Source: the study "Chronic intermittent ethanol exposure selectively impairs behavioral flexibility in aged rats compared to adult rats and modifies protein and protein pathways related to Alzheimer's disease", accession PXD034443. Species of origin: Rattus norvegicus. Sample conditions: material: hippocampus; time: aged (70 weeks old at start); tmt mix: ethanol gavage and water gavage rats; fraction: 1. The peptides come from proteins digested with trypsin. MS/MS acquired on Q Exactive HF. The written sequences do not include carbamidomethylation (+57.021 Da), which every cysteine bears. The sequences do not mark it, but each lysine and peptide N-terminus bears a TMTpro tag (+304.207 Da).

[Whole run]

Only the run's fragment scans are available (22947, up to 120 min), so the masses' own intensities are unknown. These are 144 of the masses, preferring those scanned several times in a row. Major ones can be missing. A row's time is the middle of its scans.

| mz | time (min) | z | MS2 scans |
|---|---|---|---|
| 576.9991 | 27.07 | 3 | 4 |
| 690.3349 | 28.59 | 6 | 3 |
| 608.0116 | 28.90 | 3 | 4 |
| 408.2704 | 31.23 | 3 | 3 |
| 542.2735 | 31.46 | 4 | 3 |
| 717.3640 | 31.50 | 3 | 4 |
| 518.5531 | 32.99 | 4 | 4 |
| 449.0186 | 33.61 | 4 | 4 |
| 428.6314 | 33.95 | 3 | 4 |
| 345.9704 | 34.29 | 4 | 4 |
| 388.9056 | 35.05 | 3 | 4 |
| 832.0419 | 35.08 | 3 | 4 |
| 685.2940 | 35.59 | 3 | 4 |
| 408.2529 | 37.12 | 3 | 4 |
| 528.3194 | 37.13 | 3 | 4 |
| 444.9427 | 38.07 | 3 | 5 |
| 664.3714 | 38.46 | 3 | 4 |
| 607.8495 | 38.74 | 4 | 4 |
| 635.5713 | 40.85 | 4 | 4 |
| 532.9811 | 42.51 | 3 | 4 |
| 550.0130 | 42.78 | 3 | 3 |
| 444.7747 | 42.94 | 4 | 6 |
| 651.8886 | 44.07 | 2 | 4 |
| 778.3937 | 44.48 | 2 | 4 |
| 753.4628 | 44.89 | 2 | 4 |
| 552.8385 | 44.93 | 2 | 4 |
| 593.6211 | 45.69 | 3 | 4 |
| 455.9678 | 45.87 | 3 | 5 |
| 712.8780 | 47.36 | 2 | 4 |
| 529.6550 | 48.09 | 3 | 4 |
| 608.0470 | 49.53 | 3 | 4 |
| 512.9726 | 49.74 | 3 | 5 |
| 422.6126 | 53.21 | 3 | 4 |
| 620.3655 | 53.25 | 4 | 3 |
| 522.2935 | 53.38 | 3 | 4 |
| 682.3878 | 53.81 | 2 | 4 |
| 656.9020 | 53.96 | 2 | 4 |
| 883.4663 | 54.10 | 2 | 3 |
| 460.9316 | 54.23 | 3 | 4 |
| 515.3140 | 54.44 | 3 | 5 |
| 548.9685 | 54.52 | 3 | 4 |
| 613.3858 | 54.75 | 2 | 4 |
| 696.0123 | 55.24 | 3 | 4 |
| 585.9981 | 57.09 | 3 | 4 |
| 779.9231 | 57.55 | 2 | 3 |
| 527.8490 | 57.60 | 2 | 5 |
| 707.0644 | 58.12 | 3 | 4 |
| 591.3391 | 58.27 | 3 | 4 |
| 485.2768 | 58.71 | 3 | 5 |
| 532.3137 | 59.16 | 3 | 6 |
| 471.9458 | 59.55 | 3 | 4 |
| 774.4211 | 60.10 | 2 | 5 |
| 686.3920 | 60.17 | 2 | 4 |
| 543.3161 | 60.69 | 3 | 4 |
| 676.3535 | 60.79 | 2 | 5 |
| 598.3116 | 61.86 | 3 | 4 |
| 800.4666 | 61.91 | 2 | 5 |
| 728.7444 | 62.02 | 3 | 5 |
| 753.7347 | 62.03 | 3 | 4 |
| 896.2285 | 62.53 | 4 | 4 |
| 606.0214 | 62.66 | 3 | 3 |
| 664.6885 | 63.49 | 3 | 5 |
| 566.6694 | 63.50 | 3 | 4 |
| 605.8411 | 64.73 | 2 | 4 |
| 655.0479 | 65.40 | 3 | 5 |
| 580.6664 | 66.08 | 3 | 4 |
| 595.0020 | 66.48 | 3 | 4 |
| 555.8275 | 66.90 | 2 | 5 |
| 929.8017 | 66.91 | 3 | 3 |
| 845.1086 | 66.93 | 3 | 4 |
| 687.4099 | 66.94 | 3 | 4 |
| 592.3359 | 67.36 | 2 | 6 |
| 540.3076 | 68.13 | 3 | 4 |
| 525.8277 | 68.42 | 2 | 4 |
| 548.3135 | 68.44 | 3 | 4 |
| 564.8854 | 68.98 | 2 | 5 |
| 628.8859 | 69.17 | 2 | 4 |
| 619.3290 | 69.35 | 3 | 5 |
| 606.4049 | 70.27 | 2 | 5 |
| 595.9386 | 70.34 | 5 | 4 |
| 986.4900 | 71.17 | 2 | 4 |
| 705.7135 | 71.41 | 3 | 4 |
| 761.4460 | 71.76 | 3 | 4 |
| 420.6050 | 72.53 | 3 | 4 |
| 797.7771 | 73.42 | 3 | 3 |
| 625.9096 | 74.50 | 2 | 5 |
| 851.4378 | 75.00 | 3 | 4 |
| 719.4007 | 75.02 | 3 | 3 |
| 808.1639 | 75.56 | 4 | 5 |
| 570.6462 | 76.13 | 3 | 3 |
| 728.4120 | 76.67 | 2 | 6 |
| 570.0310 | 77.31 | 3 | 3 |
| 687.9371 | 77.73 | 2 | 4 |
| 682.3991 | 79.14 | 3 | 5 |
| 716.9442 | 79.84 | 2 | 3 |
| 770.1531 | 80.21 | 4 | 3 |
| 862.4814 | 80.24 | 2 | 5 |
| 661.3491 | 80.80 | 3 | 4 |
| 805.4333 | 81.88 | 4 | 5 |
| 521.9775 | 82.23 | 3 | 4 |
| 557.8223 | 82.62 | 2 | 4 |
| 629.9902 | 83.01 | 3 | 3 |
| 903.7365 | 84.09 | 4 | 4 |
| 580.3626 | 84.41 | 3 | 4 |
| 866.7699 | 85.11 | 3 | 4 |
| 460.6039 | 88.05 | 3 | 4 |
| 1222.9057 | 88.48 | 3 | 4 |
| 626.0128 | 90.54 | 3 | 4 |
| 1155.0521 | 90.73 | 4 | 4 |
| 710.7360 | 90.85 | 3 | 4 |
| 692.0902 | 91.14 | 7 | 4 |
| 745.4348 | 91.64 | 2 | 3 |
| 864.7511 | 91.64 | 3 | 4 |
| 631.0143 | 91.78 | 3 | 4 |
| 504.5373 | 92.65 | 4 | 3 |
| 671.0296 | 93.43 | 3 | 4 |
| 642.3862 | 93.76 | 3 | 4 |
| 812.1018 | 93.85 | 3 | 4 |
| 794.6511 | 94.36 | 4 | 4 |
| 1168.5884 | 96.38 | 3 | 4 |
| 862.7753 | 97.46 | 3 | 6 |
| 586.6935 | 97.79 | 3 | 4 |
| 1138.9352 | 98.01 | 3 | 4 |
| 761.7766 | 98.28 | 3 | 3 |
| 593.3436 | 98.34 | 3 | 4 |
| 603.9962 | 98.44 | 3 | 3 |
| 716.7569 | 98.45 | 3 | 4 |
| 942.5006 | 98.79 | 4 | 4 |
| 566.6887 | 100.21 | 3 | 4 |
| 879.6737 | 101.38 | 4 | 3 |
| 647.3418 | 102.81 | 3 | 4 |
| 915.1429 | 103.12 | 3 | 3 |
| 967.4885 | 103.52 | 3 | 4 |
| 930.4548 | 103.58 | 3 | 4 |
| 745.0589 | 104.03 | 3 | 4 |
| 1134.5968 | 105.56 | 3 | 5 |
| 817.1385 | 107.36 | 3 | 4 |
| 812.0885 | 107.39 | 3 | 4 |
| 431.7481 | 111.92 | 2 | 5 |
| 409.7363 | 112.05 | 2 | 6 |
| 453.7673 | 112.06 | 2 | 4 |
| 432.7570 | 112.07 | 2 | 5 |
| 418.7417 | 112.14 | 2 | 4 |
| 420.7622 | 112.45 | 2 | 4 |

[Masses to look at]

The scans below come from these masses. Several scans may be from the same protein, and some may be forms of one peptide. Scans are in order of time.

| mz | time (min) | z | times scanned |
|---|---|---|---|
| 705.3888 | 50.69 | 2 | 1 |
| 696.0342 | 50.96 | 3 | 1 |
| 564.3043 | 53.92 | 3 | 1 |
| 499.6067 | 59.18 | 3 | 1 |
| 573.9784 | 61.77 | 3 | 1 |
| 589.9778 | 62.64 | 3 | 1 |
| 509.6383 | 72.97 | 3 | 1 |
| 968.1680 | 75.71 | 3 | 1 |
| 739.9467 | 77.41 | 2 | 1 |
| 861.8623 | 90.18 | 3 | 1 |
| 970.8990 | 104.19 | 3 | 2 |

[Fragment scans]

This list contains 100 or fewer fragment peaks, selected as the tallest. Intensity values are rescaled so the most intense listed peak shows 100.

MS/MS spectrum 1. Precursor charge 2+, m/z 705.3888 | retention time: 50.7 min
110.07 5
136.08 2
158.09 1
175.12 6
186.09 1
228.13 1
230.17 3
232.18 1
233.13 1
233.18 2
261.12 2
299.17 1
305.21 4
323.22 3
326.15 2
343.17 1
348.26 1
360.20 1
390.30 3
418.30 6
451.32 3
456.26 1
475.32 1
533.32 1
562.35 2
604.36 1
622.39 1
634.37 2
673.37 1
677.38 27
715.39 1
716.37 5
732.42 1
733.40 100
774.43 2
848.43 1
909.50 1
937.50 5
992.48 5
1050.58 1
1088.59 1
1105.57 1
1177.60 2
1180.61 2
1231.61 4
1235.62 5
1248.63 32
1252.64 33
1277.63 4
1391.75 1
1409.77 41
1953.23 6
Assignments: 136.08 -> immonium Y, 158.09 -> y1-NH3, 175.12 -> y1, 186.09 -> int(GQ), 233.13 -> int(PY-CO), 261.12 -> int(PY), 299.17 -> int(LGQ), 305.21 -> whole tag, 343.17 -> y3-NH3, 360.20 -> y3, 390.30 -> a1, 418.30 -> b1, 456.26 -> y4-NH3, 475.32 -> b2, 562.35 -> b3, 677.38 -> b4, 716.37 -> y6-NH3, 733.40 -> y6, 774.43 -> b5, 848.43 -> y7, 909.50 -> a6, 937.50 -> b6, 992.48 -> y9, 1050.58 -> b7, 1409.77 -> prec
Best match: IGSDPYLGQR (high)
Source protein: Voltage-dependent N-type calcium channel subunit alpha-1B (Cacna1b, Q02294)

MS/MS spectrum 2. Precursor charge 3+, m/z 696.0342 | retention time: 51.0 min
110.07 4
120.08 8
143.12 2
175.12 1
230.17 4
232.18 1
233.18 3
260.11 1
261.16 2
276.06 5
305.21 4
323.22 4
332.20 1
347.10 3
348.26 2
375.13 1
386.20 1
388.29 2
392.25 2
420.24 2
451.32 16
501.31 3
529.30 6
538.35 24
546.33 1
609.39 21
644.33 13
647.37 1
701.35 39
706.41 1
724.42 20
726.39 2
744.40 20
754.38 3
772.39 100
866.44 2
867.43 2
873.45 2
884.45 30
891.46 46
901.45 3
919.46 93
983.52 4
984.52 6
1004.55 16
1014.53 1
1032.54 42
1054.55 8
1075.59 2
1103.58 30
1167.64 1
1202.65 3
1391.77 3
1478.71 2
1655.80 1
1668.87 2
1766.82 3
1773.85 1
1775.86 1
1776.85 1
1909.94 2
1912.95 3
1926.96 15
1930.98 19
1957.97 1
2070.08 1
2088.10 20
Assignments: 110.07 -> immonium H, 120.08 -> immonium F, 260.11 -> int(VC), 261.16 -> int(FL), 276.06 -> int(CD), 305.21 -> whole tag, 332.20 -> int(AFL), 347.10 -> int(CDA), 375.13 -> int(VCD), 392.25 -> b1, 451.32 -> y1, 501.31 -> a2, 529.30 -> b2, 538.35 -> y2, 609.39 -> y3, 644.33 -> b3, 701.35 -> b4, 706.41 -> y4-H2O, 724.42 -> y4, 744.40 -> a5, 754.38 -> b5-H2O, 772.39 -> b5, 866.44 -> y5-H2O, 867.43 -> y5-NH3, 884.45 -> y5, 891.46 -> a6, 901.45 -> b6-H2O, 919.46 -> b6, 983.52 -> y6, 1004.55 -> a7, 1014.53 -> b7-H2O, 1032.54 -> b7, 1054.55 -> y7, 1075.59 -> a8, 1103.58 -> b8, 1167.64 -> y8, 1202.65 -> b9
Best match: SHDGAFLAVCDASK (high)
Source protein: WD repeat-containing protein 1 (Wdr1, Q5RKI0)

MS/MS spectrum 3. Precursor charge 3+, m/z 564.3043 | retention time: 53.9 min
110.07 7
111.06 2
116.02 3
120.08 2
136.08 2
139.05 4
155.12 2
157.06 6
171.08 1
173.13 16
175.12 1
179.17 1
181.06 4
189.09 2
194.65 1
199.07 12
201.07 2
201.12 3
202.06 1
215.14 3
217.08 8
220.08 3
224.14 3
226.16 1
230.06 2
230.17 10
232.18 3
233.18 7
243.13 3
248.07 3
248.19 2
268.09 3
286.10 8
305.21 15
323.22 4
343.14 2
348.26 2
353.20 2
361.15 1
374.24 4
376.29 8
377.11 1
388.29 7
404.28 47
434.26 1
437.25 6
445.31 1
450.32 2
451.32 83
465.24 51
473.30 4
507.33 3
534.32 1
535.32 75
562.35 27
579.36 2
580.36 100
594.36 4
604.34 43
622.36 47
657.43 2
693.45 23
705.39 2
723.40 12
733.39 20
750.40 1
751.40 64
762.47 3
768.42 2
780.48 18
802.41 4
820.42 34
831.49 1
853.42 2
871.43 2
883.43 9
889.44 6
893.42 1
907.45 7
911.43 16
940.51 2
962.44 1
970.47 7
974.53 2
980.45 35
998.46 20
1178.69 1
Assignments: 173.13 -> int(SL-CO), 189.09 -> int(SE-CO), 199.07 -> int(SE-H2O), 201.12 -> int(SL), 215.14 -> int(LE-CO), 217.08 -> int(SE), 220.08 -> int(CS-CO), 226.16 -> y1(2+), 230.06 -> int(CS-H2O), 243.13 -> int(LE), 248.07 -> int(CS), 305.21 -> whole tag, 343.14 -> int(CSL-H2O), 361.15 -> int(CSL), 376.29 -> a1, 377.11 -> int(SEC), 404.28 -> b1, 451.32 -> y1, 507.33 -> a2, 535.32 -> b2, 562.35 -> y2-H2O, 580.36 -> y2, 594.36 -> a3, 604.34 -> b3-H2O, 622.36 -> b3, 693.45 -> y3, 723.40 -> a4, 733.39 -> b4-H2O, 751.40 -> b4, 762.47 -> y4-H2O, 780.48 -> y4, 883.43 -> a5, 893.42 -> b5-H2O, 911.43 -> b5, 940.51 -> y5, 970.47 -> a6, 980.45 -> b6-H2O, 998.46 -> b6
Best match: VMSECSLEK (high)
Source protein: Voltage-dependent N-type calcium channel subunit alpha-1B (Cacna1b, Q02294)

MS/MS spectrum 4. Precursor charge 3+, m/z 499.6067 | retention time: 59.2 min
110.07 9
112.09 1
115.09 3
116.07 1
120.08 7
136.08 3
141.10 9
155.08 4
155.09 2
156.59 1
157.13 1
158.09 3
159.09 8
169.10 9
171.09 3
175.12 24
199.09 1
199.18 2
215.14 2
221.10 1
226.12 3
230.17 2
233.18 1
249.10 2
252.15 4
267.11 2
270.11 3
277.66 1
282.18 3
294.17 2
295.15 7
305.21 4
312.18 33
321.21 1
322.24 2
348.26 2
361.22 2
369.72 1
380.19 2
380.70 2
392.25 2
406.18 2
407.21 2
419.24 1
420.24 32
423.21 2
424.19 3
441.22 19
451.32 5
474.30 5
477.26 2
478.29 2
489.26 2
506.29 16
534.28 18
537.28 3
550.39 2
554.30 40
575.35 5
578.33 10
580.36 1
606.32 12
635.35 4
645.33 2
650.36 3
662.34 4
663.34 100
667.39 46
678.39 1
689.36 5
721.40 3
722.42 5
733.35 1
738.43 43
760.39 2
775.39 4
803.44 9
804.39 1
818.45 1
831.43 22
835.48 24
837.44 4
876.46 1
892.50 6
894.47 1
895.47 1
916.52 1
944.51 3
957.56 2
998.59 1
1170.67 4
Assignments: 112.09 -> immonium R-NH3, 120.08 -> immonium F, 158.09 -> y1-NH3, 175.12 -> y1, 305.21 -> whole tag, 361.22 -> y3, 392.25 -> b1, 474.30 -> y4, 478.29 -> a2, 489.26 -> b2-NH3, 506.29 -> b2, 575.35 -> y5, 722.42 -> y6, 775.39 -> b5, 837.44 -> y7, 876.46 -> y8-H2O, 894.47 -> y8, 895.47 -> y8+i
Best match: SNPGDFTLSVR (fairly high)
Source protein: Tyrosine-protein phosphatase non-receptor type 11 (Ptpn11, P41499)

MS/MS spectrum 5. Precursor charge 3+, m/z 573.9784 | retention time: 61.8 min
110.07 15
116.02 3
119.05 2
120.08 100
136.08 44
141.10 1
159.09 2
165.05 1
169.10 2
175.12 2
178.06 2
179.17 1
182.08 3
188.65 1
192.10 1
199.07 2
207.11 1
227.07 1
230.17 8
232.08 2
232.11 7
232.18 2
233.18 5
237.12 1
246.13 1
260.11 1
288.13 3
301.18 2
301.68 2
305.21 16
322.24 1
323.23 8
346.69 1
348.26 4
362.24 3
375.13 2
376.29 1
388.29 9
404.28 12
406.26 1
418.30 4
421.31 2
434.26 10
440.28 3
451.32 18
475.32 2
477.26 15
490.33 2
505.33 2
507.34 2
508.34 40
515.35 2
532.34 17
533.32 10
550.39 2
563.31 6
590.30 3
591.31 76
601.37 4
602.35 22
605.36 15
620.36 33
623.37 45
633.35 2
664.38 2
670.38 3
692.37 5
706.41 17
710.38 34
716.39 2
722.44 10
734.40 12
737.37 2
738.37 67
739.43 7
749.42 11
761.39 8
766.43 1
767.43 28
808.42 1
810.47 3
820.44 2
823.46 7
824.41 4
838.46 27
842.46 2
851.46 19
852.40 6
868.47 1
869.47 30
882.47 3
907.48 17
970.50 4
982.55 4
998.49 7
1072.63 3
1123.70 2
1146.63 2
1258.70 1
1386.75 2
Assignments: 120.08 -> immonium F, 136.08 -> immonium Y, 199.07 -> int(TN[Ammonia-loss]), 305.21 -> whole tag, 362.24 -> b1, 451.32 -> y1, 477.26 -> b2, 490.33 -> y2-H2O, 508.34 -> y2, 563.31 -> a3, 591.31 -> b3, 605.36 -> y3, 706.41 -> y4, 710.38 -> a4, 738.37 -> b4, 823.46 -> a5, 851.46 -> b5, 869.47 -> y5, 982.55 -> y6
Best match: GDNFLYTN[Ammonia-loss]GK (medium)
Source protein: WD repeat-containing protein 1 (Wdr1, Q5RKI0), if the peptide is right

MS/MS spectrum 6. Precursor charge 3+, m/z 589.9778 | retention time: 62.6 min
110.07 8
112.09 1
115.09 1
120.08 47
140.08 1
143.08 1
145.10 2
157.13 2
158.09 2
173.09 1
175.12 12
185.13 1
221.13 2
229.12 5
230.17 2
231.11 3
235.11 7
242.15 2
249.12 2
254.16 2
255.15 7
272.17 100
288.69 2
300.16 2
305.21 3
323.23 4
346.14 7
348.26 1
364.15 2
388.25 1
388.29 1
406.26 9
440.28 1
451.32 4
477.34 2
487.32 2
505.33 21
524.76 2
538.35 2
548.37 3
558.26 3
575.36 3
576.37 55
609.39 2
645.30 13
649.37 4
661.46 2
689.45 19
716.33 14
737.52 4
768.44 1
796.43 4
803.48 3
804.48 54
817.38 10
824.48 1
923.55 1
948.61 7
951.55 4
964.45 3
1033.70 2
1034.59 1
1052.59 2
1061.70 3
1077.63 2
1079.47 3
Assignments: 112.09 -> immonium R-NH3, 120.08 -> immonium F, 145.10 -> int(TA-CO), 157.13 -> int(AI-CO), 158.09 -> y1-NH3, 173.09 -> int(TA), 175.12 -> y1, 185.13 -> int(AI), 221.13 -> int(FT-CO), 229.12 -> int(ID), 231.11 -> int(FT-H2O), 249.12 -> int(FT), 254.16 -> y2-H2O, 255.15 -> y2-NH3, 272.17 -> y2, 300.16 -> int(AID), 305.21 -> whole tag, 346.14 -> int(DFT-H2O), 364.15 -> int(DFT), 406.26 -> b1, 477.34 -> a2, 487.32 -> b2-H2O, 505.33 -> b2, 548.37 -> a3, 558.26 -> y5, 576.37 -> b3, 645.30 -> y6, 661.46 -> a4, 689.45 -> b4, 716.33 -> y7, 804.48 -> b5, 817.38 -> y8, 923.55 -> a6, 951.55 -> b6, 964.45 -> y9, 1034.59 -> b7-H2O, 1052.59 -> b7, 1079.47 -> y10
Best match: TVAIDFTASNGDPR (high)
Source protein: Copine-6 (Cpne6, A6KH05)

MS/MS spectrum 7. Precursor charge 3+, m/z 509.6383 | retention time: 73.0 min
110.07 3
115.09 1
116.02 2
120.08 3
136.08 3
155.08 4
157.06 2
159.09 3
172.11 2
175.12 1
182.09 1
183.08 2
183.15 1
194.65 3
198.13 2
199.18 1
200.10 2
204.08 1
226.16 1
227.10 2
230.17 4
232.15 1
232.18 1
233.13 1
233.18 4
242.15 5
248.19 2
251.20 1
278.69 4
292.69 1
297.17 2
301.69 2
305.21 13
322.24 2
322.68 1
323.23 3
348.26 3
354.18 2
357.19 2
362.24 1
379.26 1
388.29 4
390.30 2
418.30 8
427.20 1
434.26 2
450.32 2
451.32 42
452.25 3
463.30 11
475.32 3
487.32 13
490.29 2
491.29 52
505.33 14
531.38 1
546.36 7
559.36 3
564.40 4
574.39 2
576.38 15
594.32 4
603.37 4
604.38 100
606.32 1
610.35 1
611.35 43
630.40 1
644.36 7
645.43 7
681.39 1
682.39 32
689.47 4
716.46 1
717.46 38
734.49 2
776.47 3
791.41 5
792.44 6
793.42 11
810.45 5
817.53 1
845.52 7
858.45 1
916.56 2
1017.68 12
Assignments: 159.09 -> immonium W, 172.11 -> int(QA-CO), 200.10 -> int(QA), 226.16 -> y1(2+), 242.15 -> int(LQ), 305.21 -> whole tag, 451.32 -> y1, 463.30 -> a1, 491.29 -> b1, 576.38 -> a2, 594.32 -> y2-NH3, 604.38 -> b2, 611.35 -> y2, 682.39 -> y3, 689.47 -> a3, 717.46 -> b3, 792.44 -> y4-H2O, 793.42 -> y4-NH3, 810.45 -> y4, 817.53 -> a4, 845.52 -> b4, 916.56 -> b5
Best match: WLLQACK (high)
Source protein: Ras and Rab interactor 1 (Rin1, P97680)

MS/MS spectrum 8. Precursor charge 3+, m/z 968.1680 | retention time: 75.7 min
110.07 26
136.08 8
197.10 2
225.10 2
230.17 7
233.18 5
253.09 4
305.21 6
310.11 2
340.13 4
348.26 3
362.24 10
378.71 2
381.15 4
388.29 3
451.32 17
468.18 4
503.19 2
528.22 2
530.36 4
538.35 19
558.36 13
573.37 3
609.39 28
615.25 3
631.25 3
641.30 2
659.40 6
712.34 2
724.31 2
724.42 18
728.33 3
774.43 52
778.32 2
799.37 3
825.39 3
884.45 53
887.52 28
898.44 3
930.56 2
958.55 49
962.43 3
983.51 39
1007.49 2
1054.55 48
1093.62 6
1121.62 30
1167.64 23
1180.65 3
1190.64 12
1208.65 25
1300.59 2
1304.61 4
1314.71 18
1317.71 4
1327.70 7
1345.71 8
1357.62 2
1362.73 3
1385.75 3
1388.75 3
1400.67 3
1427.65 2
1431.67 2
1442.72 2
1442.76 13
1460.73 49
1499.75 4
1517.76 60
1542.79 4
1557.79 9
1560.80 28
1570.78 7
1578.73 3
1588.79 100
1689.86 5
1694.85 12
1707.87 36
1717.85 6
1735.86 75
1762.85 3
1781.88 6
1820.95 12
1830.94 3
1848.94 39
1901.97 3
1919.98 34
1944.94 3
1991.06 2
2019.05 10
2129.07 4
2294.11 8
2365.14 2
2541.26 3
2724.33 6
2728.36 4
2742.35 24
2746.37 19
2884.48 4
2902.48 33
Relative to scan 2, the neutral mass is about 816.40 Da heavier. Shared peaks include scan 2's y1, y2, y3, y4, y5, y6, y7 and y8. Shifted by that mass: that scan's b1 to 1208.65 (b9 here), b2 to 1345.71 (b10 here), b3 to 1460.73 (b11 here), b4 to 1517.76 (b12 here), b5 to 1588.79 (b13 here).
Assignments: 110.07 -> immonium H, 136.08 -> immonium Y, 197.10 -> int(SH-CO), 225.10 -> int(SH), 253.09 -> int(HD), 305.21 -> whole tag, 310.11 -> int(HDG), 340.13 -> int(SHD), 362.24 -> b1, 381.15 -> int(HDGA), 451.32 -> y1, 503.19 -> int(YSHD), 530.36 -> a3, 538.35 -> y2, 558.36 -> b3, 609.39 -> y3, 659.40 -> b4, 724.42 -> y4, 774.43 -> b5, 884.45 -> y5, 887.52 -> b6, 930.56 -> a7, 958.55 -> b7, 983.51 -> y6, 1054.55 -> y7, 1093.62 -> a8, 1121.62 -> b8, 1167.64 -> y8, 1180.65 -> a9, 1190.64 -> b9-H2O, 1208.65 -> b9, 1314.71 -> y9, 1317.71 -> a10, 1327.70 -> b10-H2O, 1345.71 -> b10, 1385.75 -> y10, 1442.72 -> b11-H2O, 1442.76 -> y11, 1460.73 -> b11, 1499.75 -> b12-H2O, 1517.76 -> b12, 1557.79 -> y12, 1560.80 -> a13, 1570.78 -> b13-H2O, 1588.79 -> b13, 1694.85 -> y13, 1707.87 -> a14, 1717.85 -> b14-H2O, 1735.86 -> b14, 1781.88 -> y14, 1820.95 -> a15, 1830.94 -> b15-H2O, 1848.94 -> b15, 1901.97 -> b16-H2O, 1919.98 -> b16, 1944.94 -> y15, 1991.06 -> a17, 2019.05 -> b17, 2129.07 -> y17, 2294.11 -> b19, 2365.14 -> b20, 2541.26 -> y21, 2902.48 -> prec
Best match: GPVTDLAYSHDGAFLAVCDASK (high)
Source protein: WD repeat-containing protein 1 (Wdr1, Q5RKI0)

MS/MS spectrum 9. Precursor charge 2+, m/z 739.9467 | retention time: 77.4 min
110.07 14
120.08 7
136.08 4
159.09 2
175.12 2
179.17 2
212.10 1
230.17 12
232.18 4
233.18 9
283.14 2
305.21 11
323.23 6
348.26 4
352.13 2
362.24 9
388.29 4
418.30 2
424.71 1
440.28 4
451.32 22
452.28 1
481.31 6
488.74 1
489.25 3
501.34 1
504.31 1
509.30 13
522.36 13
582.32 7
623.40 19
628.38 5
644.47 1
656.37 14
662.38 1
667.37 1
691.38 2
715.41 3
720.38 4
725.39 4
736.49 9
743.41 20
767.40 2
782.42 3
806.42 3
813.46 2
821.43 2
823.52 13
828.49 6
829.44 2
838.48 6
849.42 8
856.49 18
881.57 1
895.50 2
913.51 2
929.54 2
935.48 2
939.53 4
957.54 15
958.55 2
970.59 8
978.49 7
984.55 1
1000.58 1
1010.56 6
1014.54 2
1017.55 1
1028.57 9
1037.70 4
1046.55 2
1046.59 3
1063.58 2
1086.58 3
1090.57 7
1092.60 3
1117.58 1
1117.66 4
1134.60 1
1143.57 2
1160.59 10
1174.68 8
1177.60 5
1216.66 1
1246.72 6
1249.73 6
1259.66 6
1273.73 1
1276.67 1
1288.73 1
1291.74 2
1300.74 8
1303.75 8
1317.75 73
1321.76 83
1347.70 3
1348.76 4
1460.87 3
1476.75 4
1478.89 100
Assignments: 120.08 -> immonium F, 305.21 -> whole tag, 362.24 -> b1, 451.32 -> y1, 481.31 -> a2, 509.30 -> b2, 522.36 -> y2, 623.40 -> y3, 628.38 -> a3, 656.37 -> b3, 715.41 -> a4, 725.39 -> b4-H2O, 736.49 -> y4, 743.41 -> b4, 823.52 -> y5, 828.49 -> a5, 838.48 -> b5-H2O, 856.49 -> b5, 929.54 -> a6, 939.53 -> b6-H2O, 957.54 -> b6, 970.59 -> y6, 1000.58 -> a7, 1010.56 -> b7-H2O, 1028.57 -> b7, 1117.66 -> y7, 1478.89 -> prec
Best match: GFFSLTAK (high)
Source protein: Phosphatidylinositol-3,4,5-trisphosphate-dependent Rac exchange factor 2 (Prex2, A0ABK0L6V7)

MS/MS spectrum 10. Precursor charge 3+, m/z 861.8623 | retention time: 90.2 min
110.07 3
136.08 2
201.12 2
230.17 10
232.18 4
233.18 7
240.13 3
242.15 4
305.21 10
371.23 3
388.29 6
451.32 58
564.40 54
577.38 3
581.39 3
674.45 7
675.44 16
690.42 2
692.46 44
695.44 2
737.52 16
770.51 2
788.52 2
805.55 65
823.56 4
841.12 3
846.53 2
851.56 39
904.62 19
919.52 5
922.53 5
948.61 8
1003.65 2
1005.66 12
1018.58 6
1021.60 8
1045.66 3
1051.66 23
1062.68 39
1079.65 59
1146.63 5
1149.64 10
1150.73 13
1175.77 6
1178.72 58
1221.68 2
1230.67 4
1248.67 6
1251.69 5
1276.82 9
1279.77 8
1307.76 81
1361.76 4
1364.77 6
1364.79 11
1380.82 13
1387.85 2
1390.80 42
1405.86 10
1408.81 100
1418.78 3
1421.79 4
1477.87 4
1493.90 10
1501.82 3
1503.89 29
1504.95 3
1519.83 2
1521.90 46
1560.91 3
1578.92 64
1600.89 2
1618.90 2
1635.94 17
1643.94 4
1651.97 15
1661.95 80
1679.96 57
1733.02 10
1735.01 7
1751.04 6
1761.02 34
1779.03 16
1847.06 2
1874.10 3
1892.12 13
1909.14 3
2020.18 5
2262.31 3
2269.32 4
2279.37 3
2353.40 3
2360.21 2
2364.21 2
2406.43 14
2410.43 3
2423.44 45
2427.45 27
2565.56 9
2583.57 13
Assignments: 201.12 -> int(TV), 242.15 -> int(LQ), 305.21 -> whole tag, 371.23 -> int(LGTV), 451.32 -> y1, 564.40 -> y2, 674.45 -> y3-H2O, 675.44 -> y3-NH3, 692.46 -> y3, 737.52 -> b1, 788.52 -> y4-NH3, 805.55 -> y4, 823.56 -> a2, 851.56 -> b2, 904.62 -> y5, 948.61 -> b3, 1005.66 -> y6, 1045.66 -> y7-NH3, 1051.66 -> a4, 1062.68 -> y7, 1079.65 -> b4, 1150.73 -> a5, 1175.77 -> y8, 1178.72 -> b5, 1276.82 -> y9, 1279.77 -> a6, 1307.76 -> b6, 1380.82 -> a7, 1387.85 -> y10-H2O, 1390.80 -> b7-H2O, 1405.86 -> y10, 1408.81 -> b7, 1493.90 -> a8, 1503.89 -> b8-H2O, 1521.90 -> b8, 1560.91 -> b9-H2O, 1578.92 -> b9, 1651.97 -> a10, 1661.95 -> b10-H2O, 1679.96 -> b10, 1733.02 -> y13, 1751.04 -> a11, 1761.02 -> b11-H2O, 1779.03 -> b11, 1847.06 -> y14, 1874.10 -> b12-H2O, 1892.12 -> b12, 2020.18 -> b13, 2583.57 -> prec
Best match: KNPMVETLGTVLQLK (high)
Source protein: Tyrosine-protein phosphatase non-receptor type 11 (Ptpn11, P41499)

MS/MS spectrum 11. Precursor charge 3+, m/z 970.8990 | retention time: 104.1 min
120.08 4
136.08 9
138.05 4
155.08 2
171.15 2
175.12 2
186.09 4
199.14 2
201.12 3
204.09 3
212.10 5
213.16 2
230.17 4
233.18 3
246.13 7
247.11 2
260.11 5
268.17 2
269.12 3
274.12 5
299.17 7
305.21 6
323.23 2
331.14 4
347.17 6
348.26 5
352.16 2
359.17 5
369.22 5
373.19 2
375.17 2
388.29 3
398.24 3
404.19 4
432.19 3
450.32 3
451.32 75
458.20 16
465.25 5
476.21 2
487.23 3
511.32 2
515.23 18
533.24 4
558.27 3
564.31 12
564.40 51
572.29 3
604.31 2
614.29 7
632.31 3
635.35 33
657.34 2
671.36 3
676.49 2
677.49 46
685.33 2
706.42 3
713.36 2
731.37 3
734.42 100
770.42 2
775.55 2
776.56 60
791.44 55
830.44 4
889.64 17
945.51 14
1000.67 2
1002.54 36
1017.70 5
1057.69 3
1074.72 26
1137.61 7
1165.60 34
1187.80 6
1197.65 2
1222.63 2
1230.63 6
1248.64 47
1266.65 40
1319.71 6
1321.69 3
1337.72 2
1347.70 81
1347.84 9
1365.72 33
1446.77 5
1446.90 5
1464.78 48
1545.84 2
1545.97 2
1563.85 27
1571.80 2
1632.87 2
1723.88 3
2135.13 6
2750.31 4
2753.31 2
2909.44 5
Assignments: 136.08 -> immonium Y, 155.08 -> int(GP), 171.15 -> int(VV-CO), 186.09 -> int(GQ), 199.14 -> int(VV), 201.12 -> int(TV), 212.10 -> int(GPG), 213.16 -> int(IV), 246.13 -> int(CI-CO), 260.11 -> int(VC), 269.12 -> int(GPGG), 274.12 -> int(CI), 299.17 -> int(IGQ), 305.21 -> whole tag, 331.14 -> int(CIG), 359.17 -> int(VVC), 373.19 -> int(VCI), 375.17 -> int(PGGY), 398.24 -> int(GQIV), 451.32 -> y1, 465.25 -> b1, 476.21 -> int(PGGYT), 564.31 -> b2, 564.40 -> y2, 635.35 -> b3, 677.49 -> y3, 706.42 -> a4, 734.42 -> b4, 776.56 -> y4, 791.44 -> b5, 889.64 -> y5, 945.51 -> b7, 1000.67 -> y6-NH3, 1002.54 -> b8, 1017.70 -> y6, 1057.69 -> y7-NH3, 1074.72 -> y7, 1137.61 -> a9, 1165.60 -> b9, 1187.80 -> y8, 1248.64 -> b10-H2O, 1266.65 -> b10, 1337.72 -> a11, 1347.70 -> b11-H2O, 1347.84 -> y9, 1365.72 -> b11, 1446.77 -> b12-H2O, 1446.90 -> y10, 1464.78 -> b12, 1545.84 -> b13-H2O, 1545.97 -> y11, 1563.85 -> b13, 1723.88 -> b14, 2135.13 -> b18
Best match: CVAVGPGGYTVVVCIGQIVLLK (high)
Source protein: WD repeat-containing protein 1 (Wdr1, Q5RKI0)

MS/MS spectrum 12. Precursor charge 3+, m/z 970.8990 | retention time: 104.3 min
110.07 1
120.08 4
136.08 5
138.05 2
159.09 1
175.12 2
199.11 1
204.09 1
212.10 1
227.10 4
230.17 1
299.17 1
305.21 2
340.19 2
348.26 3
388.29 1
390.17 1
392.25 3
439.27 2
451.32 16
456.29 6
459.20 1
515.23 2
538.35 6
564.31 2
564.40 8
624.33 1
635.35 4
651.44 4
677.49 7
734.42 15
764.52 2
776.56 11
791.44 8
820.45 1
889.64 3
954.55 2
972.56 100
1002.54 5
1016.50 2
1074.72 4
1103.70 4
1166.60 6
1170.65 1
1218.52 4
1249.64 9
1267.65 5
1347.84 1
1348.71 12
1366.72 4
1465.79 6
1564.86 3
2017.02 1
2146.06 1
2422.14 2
The same precursor as scan 11 and at about the same time. Recurring here: scan 11's b8, y1, y2, y3, y4, y5, y7 and y9.
Assignments: 136.08 -> immonium Y, 212.10 -> int(GPG), 299.17 -> int(IGQ), 305.21 -> whole tag, 451.32 -> y1, 459.20 -> int(CIGQ), 564.31 -> b2, 564.40 -> y2, 635.35 -> b3, 677.49 -> y3, 734.42 -> b4, 776.56 -> y4, 791.44 -> b5, 889.64 -> y5, 1002.54 -> b8, 1074.72 -> y7, 1347.84 -> y9
Best match: CVAVGPGGYTVVVCIGQIVLLK (high)
Source protein: WD repeat-containing protein 1 (Wdr1, Q5RKI0)

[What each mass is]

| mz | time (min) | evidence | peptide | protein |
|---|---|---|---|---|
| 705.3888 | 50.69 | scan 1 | IGSDPYLGQR | Cacna1b |
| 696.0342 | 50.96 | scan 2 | SHDGAFLAVCDASK | Wdr1 |
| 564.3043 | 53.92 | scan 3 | VMSECSLEK | Cacna1b |
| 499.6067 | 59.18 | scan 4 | SNPGDFTLSVR | Ptpn11 |
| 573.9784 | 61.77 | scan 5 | GDNFLYTN[Ammonia-loss]GK (uncertain) | Wdr1, if the peptide is right |
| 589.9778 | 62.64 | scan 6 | TVAIDFTASNGDPR | Cpne6 |
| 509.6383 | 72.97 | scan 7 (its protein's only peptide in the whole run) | WLLQACK | Rin1 (rests on one peptide) |
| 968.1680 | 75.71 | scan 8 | GPVTDLAYSHDGAFLAVCDASK | Wdr1 |
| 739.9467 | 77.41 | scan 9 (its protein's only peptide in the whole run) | GFFSLTAK | Prex2 (rests on one peptide) |
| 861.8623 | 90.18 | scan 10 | KNPMVETLGTVLQLK | Ptpn11 |
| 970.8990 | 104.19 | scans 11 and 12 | CVAVGPGGYTVVVCIGQIVLLK | Wdr1 |

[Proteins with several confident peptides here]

- Scans 1 and 3: 2 peptides of Voltage-dependent N-type calcium channel subunit alpha-1B (Cacna1b, Q02294). These scans cover residues 1428-1436 and 2251-2260 of its 2336 residues.
- Scans 2, 8, 11 and 12: 3 peptides of WD repeat-containing protein 1 (Wdr1, Q5RKI0). These scans cover residues 412-433 and 490-511 of its 606 residues. Scan 5 may belong here too.
- Scans 4 and 10: 2 peptides of Tyrosine-protein phosphatase non-receptor type 11 (Ptpn11, P41499). These scans cover residues 36-46 and 199-213 of its 593 residues.